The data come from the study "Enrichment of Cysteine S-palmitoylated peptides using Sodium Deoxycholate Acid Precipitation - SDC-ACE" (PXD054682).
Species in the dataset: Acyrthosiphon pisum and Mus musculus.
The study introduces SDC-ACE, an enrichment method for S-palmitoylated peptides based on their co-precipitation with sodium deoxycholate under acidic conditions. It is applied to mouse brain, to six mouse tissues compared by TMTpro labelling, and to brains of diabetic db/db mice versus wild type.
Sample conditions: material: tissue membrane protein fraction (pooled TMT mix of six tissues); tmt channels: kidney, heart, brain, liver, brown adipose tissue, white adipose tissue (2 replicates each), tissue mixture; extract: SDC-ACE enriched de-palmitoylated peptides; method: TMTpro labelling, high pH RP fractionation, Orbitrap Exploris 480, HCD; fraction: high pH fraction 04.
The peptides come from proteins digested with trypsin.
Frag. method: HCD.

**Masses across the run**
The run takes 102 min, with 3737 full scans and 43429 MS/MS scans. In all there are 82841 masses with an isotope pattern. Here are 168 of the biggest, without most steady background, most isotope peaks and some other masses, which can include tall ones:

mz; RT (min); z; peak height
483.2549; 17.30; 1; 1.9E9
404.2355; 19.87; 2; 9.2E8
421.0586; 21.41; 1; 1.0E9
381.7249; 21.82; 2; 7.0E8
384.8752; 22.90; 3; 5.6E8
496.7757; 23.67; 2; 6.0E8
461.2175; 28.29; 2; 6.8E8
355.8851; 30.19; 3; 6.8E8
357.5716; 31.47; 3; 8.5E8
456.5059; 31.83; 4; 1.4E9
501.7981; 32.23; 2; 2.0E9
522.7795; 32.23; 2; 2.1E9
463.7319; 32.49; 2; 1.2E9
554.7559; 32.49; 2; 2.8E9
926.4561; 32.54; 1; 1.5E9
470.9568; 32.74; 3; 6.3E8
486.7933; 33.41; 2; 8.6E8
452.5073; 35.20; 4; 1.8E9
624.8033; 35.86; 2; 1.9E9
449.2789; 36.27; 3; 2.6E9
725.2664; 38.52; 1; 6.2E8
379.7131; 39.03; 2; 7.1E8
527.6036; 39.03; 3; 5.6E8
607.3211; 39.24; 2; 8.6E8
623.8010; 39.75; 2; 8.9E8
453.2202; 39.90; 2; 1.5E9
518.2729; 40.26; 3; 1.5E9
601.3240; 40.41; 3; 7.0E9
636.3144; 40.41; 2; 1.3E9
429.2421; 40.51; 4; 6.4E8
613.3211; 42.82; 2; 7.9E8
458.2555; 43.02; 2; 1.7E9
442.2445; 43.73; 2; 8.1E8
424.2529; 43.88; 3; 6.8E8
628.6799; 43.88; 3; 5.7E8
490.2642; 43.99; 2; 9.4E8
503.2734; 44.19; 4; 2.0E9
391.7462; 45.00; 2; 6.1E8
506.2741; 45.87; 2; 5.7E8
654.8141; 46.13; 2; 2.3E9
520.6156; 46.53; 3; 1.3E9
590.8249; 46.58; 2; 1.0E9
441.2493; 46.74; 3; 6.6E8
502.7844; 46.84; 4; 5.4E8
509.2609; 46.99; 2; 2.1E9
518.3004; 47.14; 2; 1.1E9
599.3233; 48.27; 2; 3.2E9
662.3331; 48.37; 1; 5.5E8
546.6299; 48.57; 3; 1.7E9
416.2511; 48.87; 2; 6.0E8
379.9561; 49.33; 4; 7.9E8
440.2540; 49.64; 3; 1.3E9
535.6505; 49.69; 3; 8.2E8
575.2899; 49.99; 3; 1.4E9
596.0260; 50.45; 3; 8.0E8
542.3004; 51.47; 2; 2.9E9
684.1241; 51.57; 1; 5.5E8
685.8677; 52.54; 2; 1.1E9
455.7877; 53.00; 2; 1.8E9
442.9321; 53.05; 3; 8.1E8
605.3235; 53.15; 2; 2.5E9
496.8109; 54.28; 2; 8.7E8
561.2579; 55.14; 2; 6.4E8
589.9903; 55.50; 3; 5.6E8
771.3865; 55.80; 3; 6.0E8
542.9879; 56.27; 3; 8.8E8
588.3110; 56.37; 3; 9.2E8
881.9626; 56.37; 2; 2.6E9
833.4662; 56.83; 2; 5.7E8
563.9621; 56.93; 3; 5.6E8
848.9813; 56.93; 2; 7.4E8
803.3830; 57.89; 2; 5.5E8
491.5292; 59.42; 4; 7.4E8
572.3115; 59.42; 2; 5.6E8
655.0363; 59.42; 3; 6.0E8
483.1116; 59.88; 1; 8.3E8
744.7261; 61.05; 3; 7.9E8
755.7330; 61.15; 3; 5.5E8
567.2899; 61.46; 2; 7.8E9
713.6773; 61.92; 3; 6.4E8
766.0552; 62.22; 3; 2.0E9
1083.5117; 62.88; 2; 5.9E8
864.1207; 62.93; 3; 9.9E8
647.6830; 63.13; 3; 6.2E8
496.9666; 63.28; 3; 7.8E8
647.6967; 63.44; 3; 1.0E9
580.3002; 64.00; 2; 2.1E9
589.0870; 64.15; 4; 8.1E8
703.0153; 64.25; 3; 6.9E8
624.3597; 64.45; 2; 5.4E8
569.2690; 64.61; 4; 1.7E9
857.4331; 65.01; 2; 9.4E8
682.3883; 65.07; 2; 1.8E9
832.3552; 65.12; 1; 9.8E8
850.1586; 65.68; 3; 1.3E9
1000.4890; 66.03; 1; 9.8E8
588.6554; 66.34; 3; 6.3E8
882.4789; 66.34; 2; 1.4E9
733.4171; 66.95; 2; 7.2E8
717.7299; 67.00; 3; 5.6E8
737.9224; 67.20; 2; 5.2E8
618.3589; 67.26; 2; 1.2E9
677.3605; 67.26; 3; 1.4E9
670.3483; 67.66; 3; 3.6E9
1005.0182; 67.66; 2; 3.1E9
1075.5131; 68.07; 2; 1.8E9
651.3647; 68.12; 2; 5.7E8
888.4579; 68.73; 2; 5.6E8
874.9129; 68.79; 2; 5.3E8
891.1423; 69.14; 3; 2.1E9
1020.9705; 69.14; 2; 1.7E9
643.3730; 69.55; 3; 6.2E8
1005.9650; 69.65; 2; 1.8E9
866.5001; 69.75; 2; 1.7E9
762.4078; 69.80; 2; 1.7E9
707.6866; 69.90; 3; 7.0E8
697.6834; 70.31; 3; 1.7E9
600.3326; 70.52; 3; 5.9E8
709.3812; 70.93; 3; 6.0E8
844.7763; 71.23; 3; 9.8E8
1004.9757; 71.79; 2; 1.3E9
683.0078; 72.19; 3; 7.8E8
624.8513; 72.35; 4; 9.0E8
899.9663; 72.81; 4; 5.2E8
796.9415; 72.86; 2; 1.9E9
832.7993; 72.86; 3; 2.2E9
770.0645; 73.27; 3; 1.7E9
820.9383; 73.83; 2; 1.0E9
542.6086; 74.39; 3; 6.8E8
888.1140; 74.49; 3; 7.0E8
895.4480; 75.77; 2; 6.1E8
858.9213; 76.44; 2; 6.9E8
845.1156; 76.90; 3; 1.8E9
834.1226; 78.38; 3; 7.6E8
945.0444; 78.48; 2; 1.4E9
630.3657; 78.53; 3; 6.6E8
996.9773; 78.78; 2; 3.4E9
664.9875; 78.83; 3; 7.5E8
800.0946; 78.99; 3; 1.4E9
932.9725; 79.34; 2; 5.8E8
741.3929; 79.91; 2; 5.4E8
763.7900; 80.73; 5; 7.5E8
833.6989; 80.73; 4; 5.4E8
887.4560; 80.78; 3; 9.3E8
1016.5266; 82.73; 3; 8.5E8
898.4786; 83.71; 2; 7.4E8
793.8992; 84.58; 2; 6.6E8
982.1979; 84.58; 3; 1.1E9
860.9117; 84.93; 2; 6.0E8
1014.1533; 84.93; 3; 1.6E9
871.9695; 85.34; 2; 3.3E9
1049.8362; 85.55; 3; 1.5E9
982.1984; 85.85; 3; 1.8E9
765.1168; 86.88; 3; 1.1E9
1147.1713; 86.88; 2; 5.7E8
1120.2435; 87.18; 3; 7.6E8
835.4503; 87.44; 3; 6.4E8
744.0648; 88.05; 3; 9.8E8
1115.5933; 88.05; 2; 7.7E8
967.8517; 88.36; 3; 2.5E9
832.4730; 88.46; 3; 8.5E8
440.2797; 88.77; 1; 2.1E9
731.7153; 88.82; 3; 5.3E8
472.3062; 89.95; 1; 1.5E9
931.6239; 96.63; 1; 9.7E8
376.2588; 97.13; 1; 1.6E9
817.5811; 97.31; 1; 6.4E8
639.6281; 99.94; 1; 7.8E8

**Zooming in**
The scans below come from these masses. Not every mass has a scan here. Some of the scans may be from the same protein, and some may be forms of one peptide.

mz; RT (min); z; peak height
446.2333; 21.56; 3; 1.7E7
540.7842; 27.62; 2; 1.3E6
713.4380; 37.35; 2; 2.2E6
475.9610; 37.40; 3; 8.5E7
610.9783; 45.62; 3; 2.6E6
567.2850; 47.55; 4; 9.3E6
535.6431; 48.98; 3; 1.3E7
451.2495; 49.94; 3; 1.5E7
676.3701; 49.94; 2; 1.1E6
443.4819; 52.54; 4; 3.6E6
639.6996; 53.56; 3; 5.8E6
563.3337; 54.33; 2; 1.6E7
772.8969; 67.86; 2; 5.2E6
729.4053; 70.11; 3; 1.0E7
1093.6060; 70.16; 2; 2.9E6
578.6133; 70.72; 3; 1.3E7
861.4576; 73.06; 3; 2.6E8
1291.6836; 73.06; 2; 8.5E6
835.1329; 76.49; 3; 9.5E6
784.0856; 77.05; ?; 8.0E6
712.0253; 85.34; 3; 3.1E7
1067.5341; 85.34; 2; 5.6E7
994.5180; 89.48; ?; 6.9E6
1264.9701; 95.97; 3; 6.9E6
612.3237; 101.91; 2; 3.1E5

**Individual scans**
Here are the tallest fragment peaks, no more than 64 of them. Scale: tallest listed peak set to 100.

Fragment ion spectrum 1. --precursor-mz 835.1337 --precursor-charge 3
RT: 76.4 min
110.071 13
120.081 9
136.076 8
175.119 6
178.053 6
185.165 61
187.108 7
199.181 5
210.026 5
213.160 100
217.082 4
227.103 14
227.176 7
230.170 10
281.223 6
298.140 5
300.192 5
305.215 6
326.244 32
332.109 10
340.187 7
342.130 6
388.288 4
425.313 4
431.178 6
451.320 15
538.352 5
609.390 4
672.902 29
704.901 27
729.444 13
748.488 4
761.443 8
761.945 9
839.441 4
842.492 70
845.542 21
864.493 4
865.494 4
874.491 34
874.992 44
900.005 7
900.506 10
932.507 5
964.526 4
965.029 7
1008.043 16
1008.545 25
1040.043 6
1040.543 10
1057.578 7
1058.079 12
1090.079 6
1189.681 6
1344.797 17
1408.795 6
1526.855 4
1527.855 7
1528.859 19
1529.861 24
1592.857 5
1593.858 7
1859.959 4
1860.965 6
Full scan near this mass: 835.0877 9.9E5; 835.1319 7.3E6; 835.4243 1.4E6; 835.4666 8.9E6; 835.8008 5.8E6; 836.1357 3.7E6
Matched peaks: y1 +K[+304.2071] 451.32 | y2 +S 538.35 | y4 +PL 748.49 | y5 +P 845.54 | y9 1408.80 | y9++ 704.90 | y10++ +L 761.44 | y12++ +PE 874.49 | y15++ +SED 1040.04 | b2 +VL 213.16 | b3 +I 326.24 | b4 +V 425.31 | y9-CH4SO 1344.80 | y9-CH4SO++ 672.90 | y10-CH4SO++ 729.44 | y12-CH4SO++ 842.49 | y15-CH4SO++ 1008.04 | a2 185.17 | IVS internal 300.19 | SED internal 332.11 | PEL internal 340.19 | EDP internal 342.13 | VSED internal 431.18 | immonium Y 136.08 | whole tag 305.22 | y10++ M+1 761.95 | y12++ M+1 874.99 | y15-CH4SO++ M+1 1008.55 | y15++ M+1 1040.54
Possible sequences:
#1 VLIVSEDPELPYM[+15.9949]RPPLSK[+304.2071], fairly high
#2 VLIVSEDPELP[+15.9949]YMRPPLSK[+304.2071], very low
From: Apoptosis-inducing factor 1, mitochondrial (Aifm1, Q9Z0X1)

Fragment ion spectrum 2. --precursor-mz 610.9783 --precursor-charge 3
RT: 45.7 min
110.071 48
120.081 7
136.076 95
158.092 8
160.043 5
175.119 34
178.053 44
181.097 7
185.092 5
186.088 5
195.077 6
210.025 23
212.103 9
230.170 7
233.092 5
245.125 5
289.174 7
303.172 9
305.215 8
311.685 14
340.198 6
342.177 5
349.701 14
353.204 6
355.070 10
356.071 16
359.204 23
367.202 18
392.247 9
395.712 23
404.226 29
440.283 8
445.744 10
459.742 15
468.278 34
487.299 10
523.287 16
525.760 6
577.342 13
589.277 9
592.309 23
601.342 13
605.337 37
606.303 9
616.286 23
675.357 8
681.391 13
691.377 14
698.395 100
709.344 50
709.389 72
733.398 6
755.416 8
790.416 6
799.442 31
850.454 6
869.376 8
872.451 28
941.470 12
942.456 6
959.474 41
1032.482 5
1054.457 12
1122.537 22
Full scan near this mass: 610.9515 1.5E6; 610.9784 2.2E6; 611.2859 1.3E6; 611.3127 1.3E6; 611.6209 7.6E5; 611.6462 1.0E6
Matched peaks: no ion series assigned
Possible sequences: unknown

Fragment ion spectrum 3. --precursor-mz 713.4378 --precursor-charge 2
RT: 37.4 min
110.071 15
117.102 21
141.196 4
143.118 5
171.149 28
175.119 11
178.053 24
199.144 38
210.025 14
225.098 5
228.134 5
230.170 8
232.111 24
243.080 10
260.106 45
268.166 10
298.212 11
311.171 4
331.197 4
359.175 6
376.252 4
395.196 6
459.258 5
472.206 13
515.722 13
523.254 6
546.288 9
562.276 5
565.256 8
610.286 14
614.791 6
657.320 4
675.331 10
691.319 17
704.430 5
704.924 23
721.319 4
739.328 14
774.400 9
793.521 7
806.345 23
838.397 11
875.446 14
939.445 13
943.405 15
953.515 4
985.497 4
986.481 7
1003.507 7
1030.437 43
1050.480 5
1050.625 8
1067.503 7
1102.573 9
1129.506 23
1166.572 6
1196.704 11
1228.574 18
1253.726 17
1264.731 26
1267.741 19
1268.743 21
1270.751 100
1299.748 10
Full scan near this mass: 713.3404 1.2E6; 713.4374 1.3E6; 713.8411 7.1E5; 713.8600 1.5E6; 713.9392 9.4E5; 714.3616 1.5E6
Matched peaks: y1 +R 175.12 | y4 +VK[+304.2071]S 793.52 | y7 +GAE 1050.63 | b1 +[+304.2071]-A 376.25 | p-H2O++ 704.43 | p-NH3++ 704.92
Possible sequences:
#1 [+304.2071]-AGAEVK[+304.2071]SR, fairly high
From: Apoptosis-inducing factor 1, mitochondrial (Aifm1, Q9Z0X1)

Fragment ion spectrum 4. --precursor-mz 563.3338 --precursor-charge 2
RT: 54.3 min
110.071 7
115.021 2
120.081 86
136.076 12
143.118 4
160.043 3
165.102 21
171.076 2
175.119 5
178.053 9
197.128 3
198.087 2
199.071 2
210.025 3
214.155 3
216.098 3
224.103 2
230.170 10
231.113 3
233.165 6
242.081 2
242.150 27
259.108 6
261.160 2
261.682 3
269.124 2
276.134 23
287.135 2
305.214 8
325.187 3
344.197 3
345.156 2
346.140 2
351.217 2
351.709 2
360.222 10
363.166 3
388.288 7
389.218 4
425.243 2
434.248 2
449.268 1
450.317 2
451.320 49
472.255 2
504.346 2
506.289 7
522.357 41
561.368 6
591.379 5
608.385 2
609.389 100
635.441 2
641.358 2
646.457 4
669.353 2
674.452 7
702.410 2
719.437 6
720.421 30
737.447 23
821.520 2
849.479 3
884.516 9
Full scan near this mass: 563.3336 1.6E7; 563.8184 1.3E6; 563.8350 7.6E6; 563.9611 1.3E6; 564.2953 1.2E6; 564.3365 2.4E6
Matched peaks: y1 +K[+304.2071] 451.32 | y2 +A 522.36 | y3 +S 609.39 | y4 +Q 737.45 | y5 +F 884.52 | b3 +AGI 242.15 | b4 +F 389.22 | y2-H2O 504.35 | y3-H2O 591.38 | y4-H2O 719.44 | y4-NH3 720.42 | y4-H2O++ 360.22 | y5-NH3++ 434.25 | a3 214.16 | QS-H2O internal 198.09 | QS internal 216.10 | IF-CO internal 233.17 | IF internal 261.16 | QSA-H2O internal 269.12 | FQ internal 276.13 | QSA internal 287.14 | FQS-H2O internal 345.16 | FQS internal 363.17 | immonium F 120.08 | whole tag 305.21
Possible sequences:
#1 AGIFQSAK[+304.2071], high
From: Cytochrome c oxidase subunit 6C (Cox6c, Q9CPQ1)

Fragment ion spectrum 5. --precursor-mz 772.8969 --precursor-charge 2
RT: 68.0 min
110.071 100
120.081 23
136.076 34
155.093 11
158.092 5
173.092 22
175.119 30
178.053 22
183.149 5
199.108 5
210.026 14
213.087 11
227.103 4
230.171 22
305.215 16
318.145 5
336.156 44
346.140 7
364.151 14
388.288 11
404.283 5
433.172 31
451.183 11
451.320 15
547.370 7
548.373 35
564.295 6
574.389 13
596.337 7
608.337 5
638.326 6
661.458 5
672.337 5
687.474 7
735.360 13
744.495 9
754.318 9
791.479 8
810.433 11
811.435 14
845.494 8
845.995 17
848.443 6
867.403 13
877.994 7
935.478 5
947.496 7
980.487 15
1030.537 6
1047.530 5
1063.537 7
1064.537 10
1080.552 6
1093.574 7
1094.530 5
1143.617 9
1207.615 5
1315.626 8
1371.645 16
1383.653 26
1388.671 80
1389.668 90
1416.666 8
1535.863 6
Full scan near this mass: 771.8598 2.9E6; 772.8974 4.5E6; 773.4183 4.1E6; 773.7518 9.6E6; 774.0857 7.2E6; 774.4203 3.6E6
Matched peaks: y1 +R 175.12 | y6 791.48 | y8 +C[+57.0215]E 1080.55 | b3 +[+304.2071]-C[+57.0215]C[+57.0215]E 754.32 | b4 +L 867.40 | b5 +L 980.49 | b6 +L 1093.57 | y1-NH3 158.09 | immonium Y 136.08 | whole tag 305.22
Possible sequences:
#1 [+304.2071]-C[+57.0215]C[+57.0215]ELLLYNR, fairly high
From: SH3 and multiple ankyrin repeat domains protein 1 (Shank1, D3YZU1)

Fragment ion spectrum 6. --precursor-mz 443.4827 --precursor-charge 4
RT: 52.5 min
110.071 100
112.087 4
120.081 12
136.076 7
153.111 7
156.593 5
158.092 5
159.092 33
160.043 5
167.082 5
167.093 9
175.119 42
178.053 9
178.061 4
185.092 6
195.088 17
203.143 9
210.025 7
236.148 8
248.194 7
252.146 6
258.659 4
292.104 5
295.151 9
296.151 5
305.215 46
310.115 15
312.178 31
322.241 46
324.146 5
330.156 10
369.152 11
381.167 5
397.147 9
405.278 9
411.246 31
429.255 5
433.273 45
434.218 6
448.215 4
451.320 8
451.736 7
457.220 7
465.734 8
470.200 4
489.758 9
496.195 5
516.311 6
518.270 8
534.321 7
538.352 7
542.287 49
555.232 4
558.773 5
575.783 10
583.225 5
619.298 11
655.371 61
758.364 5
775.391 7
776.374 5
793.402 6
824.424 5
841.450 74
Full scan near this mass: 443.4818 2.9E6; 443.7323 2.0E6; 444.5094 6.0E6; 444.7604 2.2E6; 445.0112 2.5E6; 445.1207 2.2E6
Matched peaks: y1 +R 175.12 | y2 +H 312.18 | y2++ 156.59 | y3 +V 411.25 | y4 +M 542.29 | y5 +L 655.37 | y6 +W 841.45 | y7++ +H 489.76 | y8++ +G 518.27 | y9++ +D 575.78 | y10++ +S 619.30 | b1 +[+304.2071]-Q 433.27 | b2 +T 534.32 | b5 +SDG 793.40 | b6++ +H 465.73 | b7++ +W 558.77 | y1-NH3 158.09 | y2-NH3 295.15 | y6-NH3 824.42 | b2-H2O 516.31 | b5-H2O 775.39 | b5-NH3 776.37 | b6-NH3++ 457.22 | a1 405.28 | GH-CO internal 167.09 | GH internal 195.09 | HW-CO internal 296.15 | DGH internal 310.12 | HW internal 324.15 | GHW internal 381.17 | SDGH internal 397.15 | DGHW internal 496.20 | immonium H 110.07 | immonium R-NH3 112.09 | immonium W 159.09 | whole tag 305.22
Possible sequences:
#1 [+304.2071]-QTSDGHWLMVHR, high
From: Copine-3 (Cpne3, Q8BT60)

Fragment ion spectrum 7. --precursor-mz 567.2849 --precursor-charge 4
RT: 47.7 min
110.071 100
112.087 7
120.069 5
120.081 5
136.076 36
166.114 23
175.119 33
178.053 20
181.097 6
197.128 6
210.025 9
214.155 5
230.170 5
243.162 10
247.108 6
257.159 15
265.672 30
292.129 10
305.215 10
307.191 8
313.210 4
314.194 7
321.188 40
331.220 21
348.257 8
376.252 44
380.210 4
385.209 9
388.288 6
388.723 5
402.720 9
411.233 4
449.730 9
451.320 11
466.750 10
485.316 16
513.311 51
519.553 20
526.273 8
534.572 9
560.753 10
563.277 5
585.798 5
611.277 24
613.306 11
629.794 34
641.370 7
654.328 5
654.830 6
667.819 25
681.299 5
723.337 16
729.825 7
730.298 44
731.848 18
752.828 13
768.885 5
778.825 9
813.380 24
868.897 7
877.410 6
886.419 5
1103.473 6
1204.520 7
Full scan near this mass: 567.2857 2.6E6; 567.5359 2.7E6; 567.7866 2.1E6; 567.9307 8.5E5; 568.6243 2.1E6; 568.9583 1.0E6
Matched peaks: y1 +R 175.12 | y2 +R 331.22 | y2++ 166.11 | y9++ 560.75 | y10++ +T 611.28 | y11++ +I 667.82 | y12++ +Q 731.85 | y13++ +Y 813.38 | y14++ +Q 877.41 | b1 +[+304.2071]-A 376.25 | b2 +H 513.31 | b2++ 257.16 | b3 +Q 641.37 | b3++ 321.19 | b4++ +Y 402.72 | b5++ +Q 466.75 | y2-H2O 313.21 | y2-NH3 314.19 | y4-NH3 526.27 | y5-NH3 613.31 | y7-NH3 886.42 | y9-NH3 1103.47 | y10-NH3 1204.52 | y12-NH3++ 723.34 | y14-NH3++ 868.90 | a1 348.26 | a2 485.32 | QY internal 292.13 | immonium H 110.07 | immonium R-NH3 112.09 | immonium Y 136.08 | whole tag 305.22
Possible sequences:
#1 [+304.2071]-AHQYQITGC[+57.0215]C[+57.0215]LSPDRR, high
From: Telomerase protein component 1 (Tep1, P97499)

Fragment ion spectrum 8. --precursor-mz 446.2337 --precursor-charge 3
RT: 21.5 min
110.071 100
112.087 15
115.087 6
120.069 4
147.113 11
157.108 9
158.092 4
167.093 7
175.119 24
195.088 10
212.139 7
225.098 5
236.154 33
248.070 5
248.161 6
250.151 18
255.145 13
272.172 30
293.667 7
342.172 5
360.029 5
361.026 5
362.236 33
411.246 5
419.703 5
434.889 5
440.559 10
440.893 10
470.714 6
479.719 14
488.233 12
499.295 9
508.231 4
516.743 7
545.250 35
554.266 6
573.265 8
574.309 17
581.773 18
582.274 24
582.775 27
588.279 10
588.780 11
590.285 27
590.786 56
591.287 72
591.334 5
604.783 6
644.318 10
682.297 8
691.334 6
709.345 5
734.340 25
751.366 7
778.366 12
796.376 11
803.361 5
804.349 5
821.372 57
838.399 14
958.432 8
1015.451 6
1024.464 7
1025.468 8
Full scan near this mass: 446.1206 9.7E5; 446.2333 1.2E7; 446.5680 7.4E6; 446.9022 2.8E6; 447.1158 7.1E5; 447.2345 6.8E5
Matched peaks: y1 +R 175.12 | y2 +P 272.17 | y4 +YR 591.33 | y5 +C[+57.0215] 751.37 | y6 +S 838.40 | y6++ 419.70 | y7++ +H 488.23 | b1 +[+304.2071]-G 362.24 | b2 +H 499.30 | b2++ 250.15 | b3++ +S 293.67 | y1-H2O 157.11 | y1-NH3 158.09 | y2-NH3 255.15 | y3-NH3 411.25 | y4-NH3 574.31 | y5-NH3 734.34 | y6-NH3 821.37 | y7-NH3 958.43 | y7-NH3++ 479.72 | p-NH3+++ 440.56 | HS internal 225.10 | SC[+57.0215] internal 248.07 | immonium H 110.07 | immonium R-NH3 112.09 | p-NH3+++ M+1 440.89
Possible sequences:
#1 [+304.2071]-GHSC[+57.0215]YRPR, high
From: Small ribosomal subunit protein eS6 (Rps6, P62754)

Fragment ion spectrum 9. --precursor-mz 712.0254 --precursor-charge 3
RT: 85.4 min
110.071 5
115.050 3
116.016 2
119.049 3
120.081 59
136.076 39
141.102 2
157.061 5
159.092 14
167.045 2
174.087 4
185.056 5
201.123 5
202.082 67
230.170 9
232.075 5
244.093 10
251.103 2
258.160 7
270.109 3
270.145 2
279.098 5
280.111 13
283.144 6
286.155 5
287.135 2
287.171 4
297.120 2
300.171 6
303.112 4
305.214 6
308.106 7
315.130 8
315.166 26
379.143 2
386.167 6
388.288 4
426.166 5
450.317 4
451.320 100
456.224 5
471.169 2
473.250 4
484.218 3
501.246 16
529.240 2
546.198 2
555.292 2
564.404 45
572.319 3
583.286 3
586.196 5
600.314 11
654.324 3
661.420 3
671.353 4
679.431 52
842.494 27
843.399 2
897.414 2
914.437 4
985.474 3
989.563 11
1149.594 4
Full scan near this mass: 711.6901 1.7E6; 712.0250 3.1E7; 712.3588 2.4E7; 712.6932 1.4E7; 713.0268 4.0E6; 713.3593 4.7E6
Matched peaks: y1 +K[+304.2071] 451.32 | y2 +I 564.40 | y3 +D 679.43 | y4 +Y 842.49 | y5 +F 989.56 | y6 +C[+57.0215] 1149.59 | b2 +SN 202.08 | b3 +I 315.17 | b4 +W 501.25 | b5 +V 600.31 | b6 +A 671.35 | b8 +GD 843.40 | b9 +A 914.44 | b10 +A 985.47 | y3-H2O 661.42 | b2-NH3 185.06 | b4-NH3 484.22 | b5-NH3 583.29 | b6-NH3 654.32 | b9-NH3 897.41 | a2 174.09 | a3 287.17 | a4 473.25 | a5 572.32 | AC[+57.0215] internal 232.08 | AGD internal 244.09 | YD-CO internal 251.10 | WV-CO internal 258.16 | YD internal 279.10 | C[+57.0215]F-CO internal 280.11 | WV internal 286.16 | IW internal 300.17 | AAC[+57.0215] internal 303.11 | C[+57.0215]F internal 308.11 | AGDA internal 315.13 | AC[+57.0215]F internal 379.14 | FYD internal 426.17 | C[+57.0215]FY internal 471.17 | C[+57.0215]FYD internal 586.20 | immonium F 120.08 | immonium Y 136.08 | immonium W 159.09 | whole tag 305.21
Possible sequences:
#1 SNIWVAGDAAC[+57.0215]FYDIK[+304.2071], high
From: Apoptosis-inducing factor 1, mitochondrial (Aifm1, Q9Z0X1)

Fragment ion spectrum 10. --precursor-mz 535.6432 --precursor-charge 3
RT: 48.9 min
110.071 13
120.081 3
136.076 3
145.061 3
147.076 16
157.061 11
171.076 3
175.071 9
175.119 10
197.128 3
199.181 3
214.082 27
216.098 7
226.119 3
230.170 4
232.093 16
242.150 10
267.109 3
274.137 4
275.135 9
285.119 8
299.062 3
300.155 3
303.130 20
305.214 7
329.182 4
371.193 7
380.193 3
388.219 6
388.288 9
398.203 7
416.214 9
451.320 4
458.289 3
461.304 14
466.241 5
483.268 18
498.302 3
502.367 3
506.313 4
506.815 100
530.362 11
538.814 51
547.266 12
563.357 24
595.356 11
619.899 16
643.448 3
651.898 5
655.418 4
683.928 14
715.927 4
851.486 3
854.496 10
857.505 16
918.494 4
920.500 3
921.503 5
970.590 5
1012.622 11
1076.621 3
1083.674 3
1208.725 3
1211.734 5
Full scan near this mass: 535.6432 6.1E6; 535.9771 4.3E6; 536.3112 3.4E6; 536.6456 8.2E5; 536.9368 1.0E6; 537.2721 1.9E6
Matched peaks: y1 +R 175.12 | y4 +PQM[+15.9949] 547.27 | y4++ 274.14 | y6 +PK[+304.2071] 1076.62 | y6++ 538.81 | y7++ +L 595.36 | y8++ +L 651.90 | y10++ +GA 715.93 | b2 +SS 175.07 | b3 +G 232.09 | b4 +A 303.13 | b5 +L 416.21 | y4-CH4SO 483.27 | y6-CH4SO 1012.62 | y6-CH4SO++ 506.82 | y7-CH4SO++ 563.36 | y8-CH4SO++ 619.90 | y10-CH4SO++ 683.93 | b2-H2O 157.06 | b3-H2O 214.08 | b4-H2O 285.12 | b5-H2O 398.20 | a2 147.08 | a4 275.14 | a5 388.22 | SGA internal 216.10 | GAL internal 242.15 | SGAL internal 329.18 | LPK[+304.2071] internal 643.45 | whole tag 305.21
Possible sequences:
#1 SSGALLPK[+304.2071]PQM[+15.9949]R, fairly high
#2 SSGALLPK[+304.2071]P[+15.9949]QMR, very low
From: Cytochrome c oxidase subunit 6C (Cox6c, Q9CPQ1)

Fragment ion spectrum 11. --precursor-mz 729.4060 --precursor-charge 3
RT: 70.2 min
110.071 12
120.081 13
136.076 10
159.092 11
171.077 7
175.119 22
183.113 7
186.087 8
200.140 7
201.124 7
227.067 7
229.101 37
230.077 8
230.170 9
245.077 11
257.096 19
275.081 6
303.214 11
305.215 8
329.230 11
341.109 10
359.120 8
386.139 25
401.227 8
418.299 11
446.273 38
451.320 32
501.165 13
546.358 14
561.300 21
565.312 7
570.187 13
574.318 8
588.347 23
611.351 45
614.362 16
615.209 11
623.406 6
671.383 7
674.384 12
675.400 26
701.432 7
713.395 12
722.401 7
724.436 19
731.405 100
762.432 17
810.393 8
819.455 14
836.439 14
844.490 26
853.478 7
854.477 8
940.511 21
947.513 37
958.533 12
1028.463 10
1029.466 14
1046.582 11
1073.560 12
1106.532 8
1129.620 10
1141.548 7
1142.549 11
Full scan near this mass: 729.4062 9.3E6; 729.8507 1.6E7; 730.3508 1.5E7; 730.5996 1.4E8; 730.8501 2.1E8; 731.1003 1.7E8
Matched peaks: y1 +K[+304.2071] 451.32 | y2 +C[+57.0215] 611.35 | y3 +L 724.44 | y4 +E 853.48 | y5 +S 940.51 | b1 +[+304.2071]-L 418.30 | b2 +Q 546.36 | b3 +E 675.40 | b4 +S 762.43 | b5 +G 819.46 | b6 +Q 947.51 | b7 +V 1046.58 | b8-H2O 1129.62 | whole tag 305.22
Possible sequences:
#1 [+304.2071]-LQESGQVTVSELC[+57.0215]K[+304.2071], high
From: E3 UFM1-protein ligase 1 (Ufl1, Q8CCJ3)

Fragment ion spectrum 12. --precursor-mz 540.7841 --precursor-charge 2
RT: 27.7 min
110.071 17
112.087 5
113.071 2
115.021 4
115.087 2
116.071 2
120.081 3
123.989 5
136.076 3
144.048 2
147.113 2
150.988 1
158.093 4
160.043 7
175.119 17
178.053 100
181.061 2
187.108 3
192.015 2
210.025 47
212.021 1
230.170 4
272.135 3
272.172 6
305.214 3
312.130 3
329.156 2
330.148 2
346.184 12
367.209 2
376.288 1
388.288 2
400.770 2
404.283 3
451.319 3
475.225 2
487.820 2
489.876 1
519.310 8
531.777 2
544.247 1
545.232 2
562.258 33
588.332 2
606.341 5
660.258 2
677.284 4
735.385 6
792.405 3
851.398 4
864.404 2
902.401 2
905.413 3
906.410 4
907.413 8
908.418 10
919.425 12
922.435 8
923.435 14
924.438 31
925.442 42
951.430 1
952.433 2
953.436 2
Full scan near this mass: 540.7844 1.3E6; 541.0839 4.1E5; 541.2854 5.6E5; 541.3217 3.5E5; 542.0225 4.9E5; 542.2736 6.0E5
Matched peaks: y1 +R 175.12 | y3 +NG 346.18 | y4 +E 475.23 | y5 +S 562.26 | y6 +D 677.28 | b1 +[+304.2071]-V 404.28 | b2 +D 519.31 | b3 +S 606.34 | b4 +E 735.39 | y1-NH3 158.09 | y3-NH3 329.16 | y5-H2O 544.25 | y5-NH3 545.23 | y6-NH3 660.26 | b3-H2O 588.33 | a1 376.29 | p-H2O++ 531.78 | immonium R-NH3 112.09 | whole tag 305.21
Possible sequences:
#1 [+304.2071]-VDSENGR, fairly high
From: Immunoglobulin-like and fibronectin type III domain-containing protein 1 (Igfn1, Q3KNY0)

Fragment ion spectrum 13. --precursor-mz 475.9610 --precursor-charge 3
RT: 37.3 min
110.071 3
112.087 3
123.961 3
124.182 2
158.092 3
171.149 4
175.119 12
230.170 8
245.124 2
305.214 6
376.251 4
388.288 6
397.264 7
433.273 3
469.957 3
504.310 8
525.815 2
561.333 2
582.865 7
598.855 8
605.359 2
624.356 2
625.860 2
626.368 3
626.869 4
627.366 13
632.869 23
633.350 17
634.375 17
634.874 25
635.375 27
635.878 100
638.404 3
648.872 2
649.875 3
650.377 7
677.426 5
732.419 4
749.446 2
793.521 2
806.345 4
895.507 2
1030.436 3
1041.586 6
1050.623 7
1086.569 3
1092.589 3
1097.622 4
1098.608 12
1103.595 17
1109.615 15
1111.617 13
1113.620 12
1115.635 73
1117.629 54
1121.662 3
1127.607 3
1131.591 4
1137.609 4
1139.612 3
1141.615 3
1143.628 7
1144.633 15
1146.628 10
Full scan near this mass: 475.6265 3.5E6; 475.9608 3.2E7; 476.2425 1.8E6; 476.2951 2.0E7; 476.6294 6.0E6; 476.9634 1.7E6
The same neutral mass as scan 3, in a different charge state and at about the same time. Recurring here: that scan's b1, y1, y4 and y7.
Matched peaks: y1 +R 175.12 | y4 +VK[+304.2071]S 793.52 | y4++ 397.26 | y7 +GAE 1050.62 | y7++ 525.82 | b1 +[+304.2071]-A 376.25 | b2 +G 433.27 | b3 +A 504.31 | b4 +E 633.35 | b5 +V 732.42 | b6++ +K[+304.2071] 582.87 | y1-NH3 158.09 | y2-NH3 245.12 | y3-NH3 677.43 | a4 605.36 | p-H2O+++ 469.96 | immonium R-NH3 112.09 | whole tag 305.21
Possible sequences:
#1 [+304.2071]-AGAEVK[+304.2071]SR, fairly high
From: Apoptosis-inducing factor 1, mitochondrial (Aifm1, Q9Z0X1)

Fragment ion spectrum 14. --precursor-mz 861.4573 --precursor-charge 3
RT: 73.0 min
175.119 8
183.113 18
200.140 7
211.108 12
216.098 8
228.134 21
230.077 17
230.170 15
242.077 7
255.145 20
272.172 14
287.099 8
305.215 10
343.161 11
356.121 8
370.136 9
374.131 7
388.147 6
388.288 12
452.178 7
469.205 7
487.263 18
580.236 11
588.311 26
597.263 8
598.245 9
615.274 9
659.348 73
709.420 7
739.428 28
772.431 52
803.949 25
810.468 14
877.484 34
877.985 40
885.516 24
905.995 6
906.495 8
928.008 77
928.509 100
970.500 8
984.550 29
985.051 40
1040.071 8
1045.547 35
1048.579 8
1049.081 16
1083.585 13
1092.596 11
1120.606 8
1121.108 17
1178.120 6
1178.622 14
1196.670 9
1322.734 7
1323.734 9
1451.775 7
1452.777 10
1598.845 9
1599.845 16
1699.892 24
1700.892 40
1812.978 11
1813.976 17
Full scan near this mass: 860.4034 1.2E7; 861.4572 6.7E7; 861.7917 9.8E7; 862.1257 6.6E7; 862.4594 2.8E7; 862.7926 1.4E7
Matched peaks: y1 +R 175.12 | y2 +P 272.17 | y5 +GGT 487.26 | y6 +T 588.31 | y7 +A 659.35 | y8 +I 772.43 | y9 +L 885.52 | y10 +C[+57.0215] 1045.55 | y11++ +K[+304.2071] 739.43 | y12++ +E 803.95 | y13++ +F 877.48 | y14++ +T 928.01 | y15++ +I 984.55 | y16++ +Q 1048.58 | y18++ +GS 1120.61 | y19++ +D 1178.12 | b2 +LN 228.13 | b3 +D 343.16 | b6 +GSQ 615.27 | y2-NH3 255.15 | y16-NH3++ 1040.07 | y17-NH3++ 1083.59 | b2-NH3 211.11 | b5-H2O 469.21 | b6-H2O 597.26 | b6-NH3 598.25 | a2 200.14 | SQ internal 216.10 | ND internal 230.08 | NDG internal 287.10 | NDGS internal 374.13 | DGSQ internal 388.15 | FEK[+304.2071] internal 709.42 | TFEK[+304.2071] internal 810.47 | whole tag 305.22 | y13++ M+1 877.99 | y14++ M+1 928.51 | y15++ M+1 985.05 | y16++ M+1 1049.08 | y18++ M+1 1121.11 | y19++ M+1 1178.62
Possible sequences:
#1 LNDGSQITFEK[+304.2071]C[+57.0215]LIATGGTPR, high
From: Apoptosis-inducing factor 1, mitochondrial (Aifm1, Q9Z0X1)

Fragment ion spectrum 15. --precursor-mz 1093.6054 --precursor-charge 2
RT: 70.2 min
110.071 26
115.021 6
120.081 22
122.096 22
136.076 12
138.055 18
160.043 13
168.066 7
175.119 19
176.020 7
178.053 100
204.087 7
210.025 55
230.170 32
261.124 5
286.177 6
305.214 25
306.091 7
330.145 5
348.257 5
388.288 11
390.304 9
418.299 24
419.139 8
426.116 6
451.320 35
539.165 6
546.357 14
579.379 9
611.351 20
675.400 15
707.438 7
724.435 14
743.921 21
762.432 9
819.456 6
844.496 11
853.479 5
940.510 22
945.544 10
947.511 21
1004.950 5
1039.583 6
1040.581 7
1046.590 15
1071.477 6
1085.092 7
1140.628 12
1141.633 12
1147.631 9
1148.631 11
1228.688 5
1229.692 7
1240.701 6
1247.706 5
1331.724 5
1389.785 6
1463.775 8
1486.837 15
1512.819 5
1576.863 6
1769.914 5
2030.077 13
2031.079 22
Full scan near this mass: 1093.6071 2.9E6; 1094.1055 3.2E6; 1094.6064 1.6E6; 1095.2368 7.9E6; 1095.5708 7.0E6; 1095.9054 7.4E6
Same neutral mass as scan 11, in a different charge state and at about the same time. Shared peaks include scan 11's b5, b6, b7, y1, y2, y3, y4 and y5.
Matched peaks: y1 +K[+304.2071] 451.32 | y2 +C[+57.0215] 611.35 | y3 +L 724.44 | y4 +E 853.48 | y5 +S 940.51 | y6 +V 1039.58 | y7 +T 1140.63 | b1 +[+304.2071]-L 418.30 | b2 +Q 546.36 | b3 +E 675.40 | b4 +S 762.43 | b5 +G 819.46 | b6 +Q 947.51 | b7 +V 1046.59 | b8 +T 1147.63 | b9-H2O 1228.69 | a1 390.30 | p-NH3++ 1085.09 | whole tag 305.21 | y6 M+1 1040.58 | y7 M+1 1141.63 | b8 M+1 1148.63 | b9-H2O M+1 1229.69
Possible sequences:
#1 [+304.2071]-LQESGQVTVSELC[+57.0215]K[+304.2071], high
From: E3 UFM1-protein ligase 1 (Ufl1, Q8CCJ3)

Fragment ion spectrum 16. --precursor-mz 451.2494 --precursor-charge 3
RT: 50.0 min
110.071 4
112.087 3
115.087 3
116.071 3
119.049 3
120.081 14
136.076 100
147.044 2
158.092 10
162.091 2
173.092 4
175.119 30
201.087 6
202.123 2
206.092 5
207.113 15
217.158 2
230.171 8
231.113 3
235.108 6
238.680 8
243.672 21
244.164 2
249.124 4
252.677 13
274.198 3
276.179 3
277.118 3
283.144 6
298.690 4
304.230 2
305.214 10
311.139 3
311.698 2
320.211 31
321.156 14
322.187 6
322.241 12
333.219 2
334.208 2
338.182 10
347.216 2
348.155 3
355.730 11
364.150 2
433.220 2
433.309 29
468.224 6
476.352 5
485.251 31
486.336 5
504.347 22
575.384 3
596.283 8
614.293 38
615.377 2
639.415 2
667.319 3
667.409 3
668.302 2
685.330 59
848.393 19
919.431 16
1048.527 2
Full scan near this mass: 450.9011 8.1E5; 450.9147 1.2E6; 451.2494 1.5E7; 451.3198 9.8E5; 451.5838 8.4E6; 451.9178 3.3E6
Matched peaks: y1 +R 175.12 | y2 +Y 338.18 | y3 +F 485.25 | y4 +E 614.29 | y5 +A 685.33 | y6 +Y 848.39 | y7 +A 919.43 | b1 +[+304.2071]-K 433.31 | b1++ 217.16 | b2 +A 504.35 | b2++ 252.68 | b3 +Y 667.41 | b3++ 334.21 | y1-NH3 158.09 | y2-NH3 321.16 | y3-NH3 468.22 | y4-H2O 596.28 | y5-H2O 667.32 | y5-NH3 668.30 | b2-H2O 486.34 | b2-H2O++ 243.67 | b2-NH3++ 244.16 | a2 476.35 | a3 639.42 | AE-CO internal 173.09 | AE internal 201.09 | AY-CO internal 207.11 | AY internal 235.11 | EF-CO internal 249.12 | EF internal 277.12 | FY-CO internal 283.14 | FY internal 311.14 | AEF internal 348.16 | YAE internal 364.15 | immonium R-NH3 112.09 | immonium F 120.08 | immonium Y 136.08 | whole tag 305.21
Possible sequences:
#1 [+304.2071]-KAYAEFYR, fairly high
From: Cytochrome c oxidase subunit 6C (Cox6c, Q9CPQ1)

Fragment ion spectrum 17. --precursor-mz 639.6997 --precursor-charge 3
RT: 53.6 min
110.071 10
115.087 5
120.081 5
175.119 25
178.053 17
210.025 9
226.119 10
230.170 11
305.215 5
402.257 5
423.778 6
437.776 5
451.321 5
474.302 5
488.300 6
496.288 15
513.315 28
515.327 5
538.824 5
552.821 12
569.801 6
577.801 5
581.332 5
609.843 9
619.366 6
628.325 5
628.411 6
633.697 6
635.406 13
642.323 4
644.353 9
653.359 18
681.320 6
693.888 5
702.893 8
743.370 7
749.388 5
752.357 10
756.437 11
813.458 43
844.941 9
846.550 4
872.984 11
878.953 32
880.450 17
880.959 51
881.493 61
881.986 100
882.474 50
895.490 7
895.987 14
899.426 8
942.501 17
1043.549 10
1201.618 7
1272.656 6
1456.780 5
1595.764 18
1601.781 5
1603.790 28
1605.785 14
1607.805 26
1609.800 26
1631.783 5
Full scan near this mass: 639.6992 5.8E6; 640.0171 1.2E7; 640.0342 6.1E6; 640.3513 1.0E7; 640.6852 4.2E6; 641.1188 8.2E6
Matched peaks: y1 +R 175.12 | y4 +PQI 513.32 | y7 +GSV 756.44 | y8 +G 813.46 | y9 +E 942.50 | y10 +T 1043.55 | y12 +SA 1201.62 | y13 +A 1272.66 | y15 +AI 1456.78 | b5++ 402.26 | b6++ +A 437.78 | b7++ +T 488.30 | b8++ +E 552.82 | b9++ +G 581.33 | b10++ +G 609.84 | b11++ +S 653.36 | b12++ +V 702.89 | y4-NH3 496.29 | b2-NH3 515.33 | b3-NH3 628.41 | b11-H2O++ 644.35 | b12-H2O++ 693.89 | p-H2O+++ 633.70 | whole tag 305.22
Possible sequences:
#1 [+304.2071]-RAIASATEGGSVPQIR, high
From: Apoptosis-inducing factor 1, mitochondrial (Aifm1, Q9Z0X1)
Probably mixed in: [+304.2071]-C[+57.0215]SEAFVREPSK[+304.2071], 3+, precursor 640.02. Ions: y1 451.32 | y3 635.41 | b3 681.32 | b4 752.36 | b5 899.43

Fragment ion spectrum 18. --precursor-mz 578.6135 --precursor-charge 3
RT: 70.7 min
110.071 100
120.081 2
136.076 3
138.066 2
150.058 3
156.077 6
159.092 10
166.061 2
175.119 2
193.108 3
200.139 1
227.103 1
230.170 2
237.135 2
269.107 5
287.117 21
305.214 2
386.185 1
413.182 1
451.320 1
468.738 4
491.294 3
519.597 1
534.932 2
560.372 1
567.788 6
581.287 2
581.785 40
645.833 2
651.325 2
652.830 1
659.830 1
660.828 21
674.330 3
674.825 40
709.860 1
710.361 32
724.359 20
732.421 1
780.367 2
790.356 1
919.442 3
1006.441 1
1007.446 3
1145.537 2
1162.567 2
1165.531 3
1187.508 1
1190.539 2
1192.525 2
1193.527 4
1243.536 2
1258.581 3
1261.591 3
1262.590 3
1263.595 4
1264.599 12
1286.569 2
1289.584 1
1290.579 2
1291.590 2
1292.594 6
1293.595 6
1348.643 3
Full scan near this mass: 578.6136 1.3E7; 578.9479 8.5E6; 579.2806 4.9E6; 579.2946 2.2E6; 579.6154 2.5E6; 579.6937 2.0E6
Matched peaks: y1 +M 150.06 | y2 +H 287.12 | y3 +V 386.19 | y9 1243.54 | b1 +[+304.2071]-W 491.29 | b2 +C[+57.0215] 651.33 | b3 +E 780.37 | b4++ +R 468.74 | b6 +PE 1162.57 | b6++ 581.79 | b7 +W 1348.64 | b7++ 674.83 | b8++ +V 724.36 | y2-H2O 269.11 | b4-NH3 919.44 | b6-NH3 1145.54 | PE internal 227.10 | VH internal 237.14 | PEW internal 413.18 | immonium H 110.07 | immonium W 159.09 | whole tag 305.21
Possible sequences:
#1 [+304.2071]-WC[+57.0215]ERPEWVHM, high
From: Glucose-6-phosphatase 3 (G6pc3, Q6NSQ9)

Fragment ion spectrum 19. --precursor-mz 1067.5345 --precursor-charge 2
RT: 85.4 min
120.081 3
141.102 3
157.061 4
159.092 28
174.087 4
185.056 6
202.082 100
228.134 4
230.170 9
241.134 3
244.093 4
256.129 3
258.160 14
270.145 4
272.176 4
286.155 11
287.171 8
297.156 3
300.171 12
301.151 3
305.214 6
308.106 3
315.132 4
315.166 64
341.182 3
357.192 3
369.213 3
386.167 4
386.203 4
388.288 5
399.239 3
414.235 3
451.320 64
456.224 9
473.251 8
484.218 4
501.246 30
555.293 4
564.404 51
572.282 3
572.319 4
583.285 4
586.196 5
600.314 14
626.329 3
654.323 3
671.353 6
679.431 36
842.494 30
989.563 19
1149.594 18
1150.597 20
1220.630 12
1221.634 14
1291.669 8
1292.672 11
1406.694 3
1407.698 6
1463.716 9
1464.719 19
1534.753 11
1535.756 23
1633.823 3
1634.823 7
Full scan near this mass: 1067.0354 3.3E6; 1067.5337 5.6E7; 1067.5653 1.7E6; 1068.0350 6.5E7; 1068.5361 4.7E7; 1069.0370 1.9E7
Same neutral mass as scan 9, at another charge and at about the same time. The peaks in common include scan 9's b5, b6, y1, y2, y3, y4, y5 and y6.
Matched peaks: y1 +K[+304.2071] 451.32 | y2 +I 564.40 | y3 +D 679.43 | y4 +Y 842.49 | y5 +F 989.56 | y6 +C[+57.0215] 1149.59 | y7 +A 1220.63 | y8 +A 1291.67 | y9 +D 1406.69 | y10 +G 1463.72 | y11 +A 1534.75 | y12 +V 1633.82 | b2 +SN 202.08 | b3 +I 315.17 | b4 +W 501.25 | b5 +V 600.31 | b6 +A 671.35 | b2-NH3 185.06 | b3-H2O 297.16 | b4-NH3 484.22 | b5-NH3 583.29 | b6-NH3 654.32 | a2 174.09 | a3 287.17 | a4 473.25 | a5 572.32 | NI internal 228.13 | AGD internal 244.09 | WV-CO internal 258.16 | IW-CO internal 272.18 | WV internal 286.16 | IW internal 300.17 | C[+57.0215]F internal 308.11 | AGDA internal 315.13 | WVA internal 357.19 | IWV internal 399.24 | C[+57.0215]FYD internal 586.20 | immonium F 120.08 | immonium W 159.09 | whole tag 305.21 | y6 M+1 1150.60 | y7 M+1 1221.63 | y8 M+1 1292.67
Possible sequences:
#1 SNIWVAGDAAC[+57.0215]FYDIK[+304.2071], high
From: Apoptosis-inducing factor 1, mitochondrial (Aifm1, Q9Z0X1)

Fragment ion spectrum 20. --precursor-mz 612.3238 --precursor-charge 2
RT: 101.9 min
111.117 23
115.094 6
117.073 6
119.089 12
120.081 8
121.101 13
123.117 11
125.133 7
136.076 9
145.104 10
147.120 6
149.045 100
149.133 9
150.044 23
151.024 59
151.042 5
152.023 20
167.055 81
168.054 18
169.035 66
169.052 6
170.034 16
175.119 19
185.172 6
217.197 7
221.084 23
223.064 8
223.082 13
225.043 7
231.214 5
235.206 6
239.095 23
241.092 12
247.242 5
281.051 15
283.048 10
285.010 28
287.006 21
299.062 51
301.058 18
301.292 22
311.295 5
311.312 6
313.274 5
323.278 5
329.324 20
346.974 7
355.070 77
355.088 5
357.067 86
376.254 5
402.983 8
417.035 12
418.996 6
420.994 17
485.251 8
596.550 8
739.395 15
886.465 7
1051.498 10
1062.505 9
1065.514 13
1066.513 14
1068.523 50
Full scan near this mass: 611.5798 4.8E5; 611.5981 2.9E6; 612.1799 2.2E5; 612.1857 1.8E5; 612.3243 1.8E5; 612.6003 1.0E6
Relative to scan 16, the neutral mass is about 128.09 Da lighter. Recurring here: that scan's y1 and y3. Shifted by that mass: that scan's b2 to 376.25 (b1 here).
Matched peaks: y1 +R 175.12 | y3 +FY 485.25 | b1 +[+304.2071]-A 376.25 | b4 +YAE 739.40 | b5 +F 886.47 | immonium F 120.08 | immonium Y 136.08
Possible sequences:
#1 [+304.2071]-AYAEFYR, fairly high
From: Cytochrome c oxidase subunit 6C (Cox6c, Q9CPQ1)

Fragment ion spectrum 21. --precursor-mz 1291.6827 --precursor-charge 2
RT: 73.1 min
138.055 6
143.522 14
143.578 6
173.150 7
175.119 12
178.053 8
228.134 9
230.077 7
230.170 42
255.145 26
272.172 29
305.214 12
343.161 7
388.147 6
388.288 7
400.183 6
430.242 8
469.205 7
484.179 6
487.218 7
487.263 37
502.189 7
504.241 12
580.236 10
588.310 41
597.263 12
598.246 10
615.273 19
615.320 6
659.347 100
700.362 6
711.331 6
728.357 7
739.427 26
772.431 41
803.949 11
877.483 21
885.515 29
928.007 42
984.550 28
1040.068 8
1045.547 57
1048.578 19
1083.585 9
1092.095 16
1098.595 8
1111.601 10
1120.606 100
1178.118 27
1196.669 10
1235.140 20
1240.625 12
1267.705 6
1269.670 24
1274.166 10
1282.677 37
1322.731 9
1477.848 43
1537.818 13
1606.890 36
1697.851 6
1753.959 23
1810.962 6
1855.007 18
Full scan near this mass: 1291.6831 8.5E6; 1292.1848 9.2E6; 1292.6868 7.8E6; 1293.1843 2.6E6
Same neutral mass as scan 14, in a different charge state and at about the same time. Recurring here: that scan's y11++, y12++, y13++, y14++, y15++, y16++, y18++ and y19++.
Matched peaks: y1 +R 175.12 | y2 +P 272.17 | y4 +GT 430.24 | y5 +G 487.26 | y6 +T 588.31 | y7 +A 659.35 | y8 +I 772.43 | y9 +L 885.52 | y10 +C[+57.0215] 1045.55 | y11 +K[+304.2071] 1477.85 | y11++ 739.43 | y12 +E 1606.89 | y12++ 803.95 | y13 +F 1753.96 | y13++ 877.48 | y14 +T 1855.01 | y14++ 928.01 | y15++ +I 984.55 | y16++ +Q 1048.58 | y17++ +S 1092.10 | y18++ +G 1120.61 | y19++ +D 1178.12 | y20++ +N 1235.14 | b2 +LN 228.13 | b3 +D 343.16 | b4 +G 400.18 | b5 +S 487.22 | b6 +Q 615.27 | b7 +I 728.36 | b11 1537.82 | b12 +C[+57.0215] 1697.85 | y2-NH3 255.15 | y16-NH3++ 1040.07 | y17-NH3++ 1083.59 | y18-H2O++ 1111.60 | b5-H2O 469.21 | b6-H2O 597.26 | b6-NH3 598.25 | b7-NH3 711.33 | a7 700.36 | p-H2O++ 1282.68 | ND internal 230.08 | DGSQ internal 388.15 | whole tag 305.21
Possible sequences:
#1 LNDGSQITFEK[+304.2071]C[+57.0215]LIATGGTPR, high
From: Apoptosis-inducing factor 1, mitochondrial (Aifm1, Q9Z0X1)

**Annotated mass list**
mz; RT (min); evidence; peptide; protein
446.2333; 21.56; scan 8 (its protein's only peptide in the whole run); [+304.2071]-GHSC[+57.0215]YRPR; Rps6 (rests on one peptide)
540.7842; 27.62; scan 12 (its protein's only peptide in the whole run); [+304.2071]-VDSENGR; Igfn1 (rests on one peptide)
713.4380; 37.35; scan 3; [+304.2071]-AGAEVK[+304.2071]SR; Aifm1
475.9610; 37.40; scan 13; [+304.2071]-AGAEVK[+304.2071]SR; Aifm1
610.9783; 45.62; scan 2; no label; -
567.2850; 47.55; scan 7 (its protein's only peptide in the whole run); [+304.2071]-AHQYQITGC[+57.0215]C[+57.0215]LSPDRR; Tep1 (rests on one peptide)
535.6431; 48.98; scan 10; SSGALLPK[+304.2071]PQM[+15.9949]R (site uncertain); Cox6c
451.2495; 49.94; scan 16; [+304.2071]-KAYAEFYR; Cox6c
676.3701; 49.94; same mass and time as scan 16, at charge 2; [+304.2071]-KAYAEFYR; Cox6c
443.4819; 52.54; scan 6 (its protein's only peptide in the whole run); [+304.2071]-QTSDGHWLMVHR; Cpne3 (rests on one peptide)
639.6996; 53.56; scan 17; [+304.2071]-RAIASATEGGSVPQIR; Aifm1
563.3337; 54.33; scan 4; AGIFQSAK[+304.2071]; Cox6c
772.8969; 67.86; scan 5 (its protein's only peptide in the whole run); [+304.2071]-C[+57.0215]C[+57.0215]ELLLYNR; Shank1 (rests on one peptide)
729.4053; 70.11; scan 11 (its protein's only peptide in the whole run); [+304.2071]-LQESGQVTVSELC[+57.0215]K[+304.2071]; Ufl1 (rests on one peptide)
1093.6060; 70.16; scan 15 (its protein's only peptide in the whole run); [+304.2071]-LQESGQVTVSELC[+57.0215]K[+304.2071]; Ufl1 (rests on one peptide)
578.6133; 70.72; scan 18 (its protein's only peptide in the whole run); [+304.2071]-WC[+57.0215]ERPEWVHM; G6pc3 (rests on one peptide)
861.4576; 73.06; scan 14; LNDGSQITFEK[+304.2071]C[+57.0215]LIATGGTPR; Aifm1
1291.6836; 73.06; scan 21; LNDGSQITFEK[+304.2071]C[+57.0215]LIATGGTPR; Aifm1
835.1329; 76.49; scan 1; VLIVSEDPELPYM[+15.9949]RPPLSK[+304.2071] (site uncertain); Aifm1
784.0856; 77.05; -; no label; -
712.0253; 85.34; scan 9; SNIWVAGDAAC[+57.0215]FYDIK[+304.2071]; Aifm1
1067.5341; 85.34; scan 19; SNIWVAGDAAC[+57.0215]FYDIK[+304.2071]; Aifm1
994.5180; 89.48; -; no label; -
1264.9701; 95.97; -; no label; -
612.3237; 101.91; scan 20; [+304.2071]-AYAEFYR; Cox6c

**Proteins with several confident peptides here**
- Scans 1, 3, 9, 13, 14, 17, 19 and 21: 5 peptides of Apoptosis-inducing factor 1, mitochondrial (Aifm1, Q9Z0X1). These scans cover residues 111-126, 158-176, 244-264, 272-279 and 430-445 of its 612 residues.
- Scans 4, 10, 16 and 20: 4 peptides of Cytochrome c oxidase subunit 6C (Cox6c, Q9CPQ1). These scans cover residues 2-13, 48-55 and 69-76 of its 76 residues.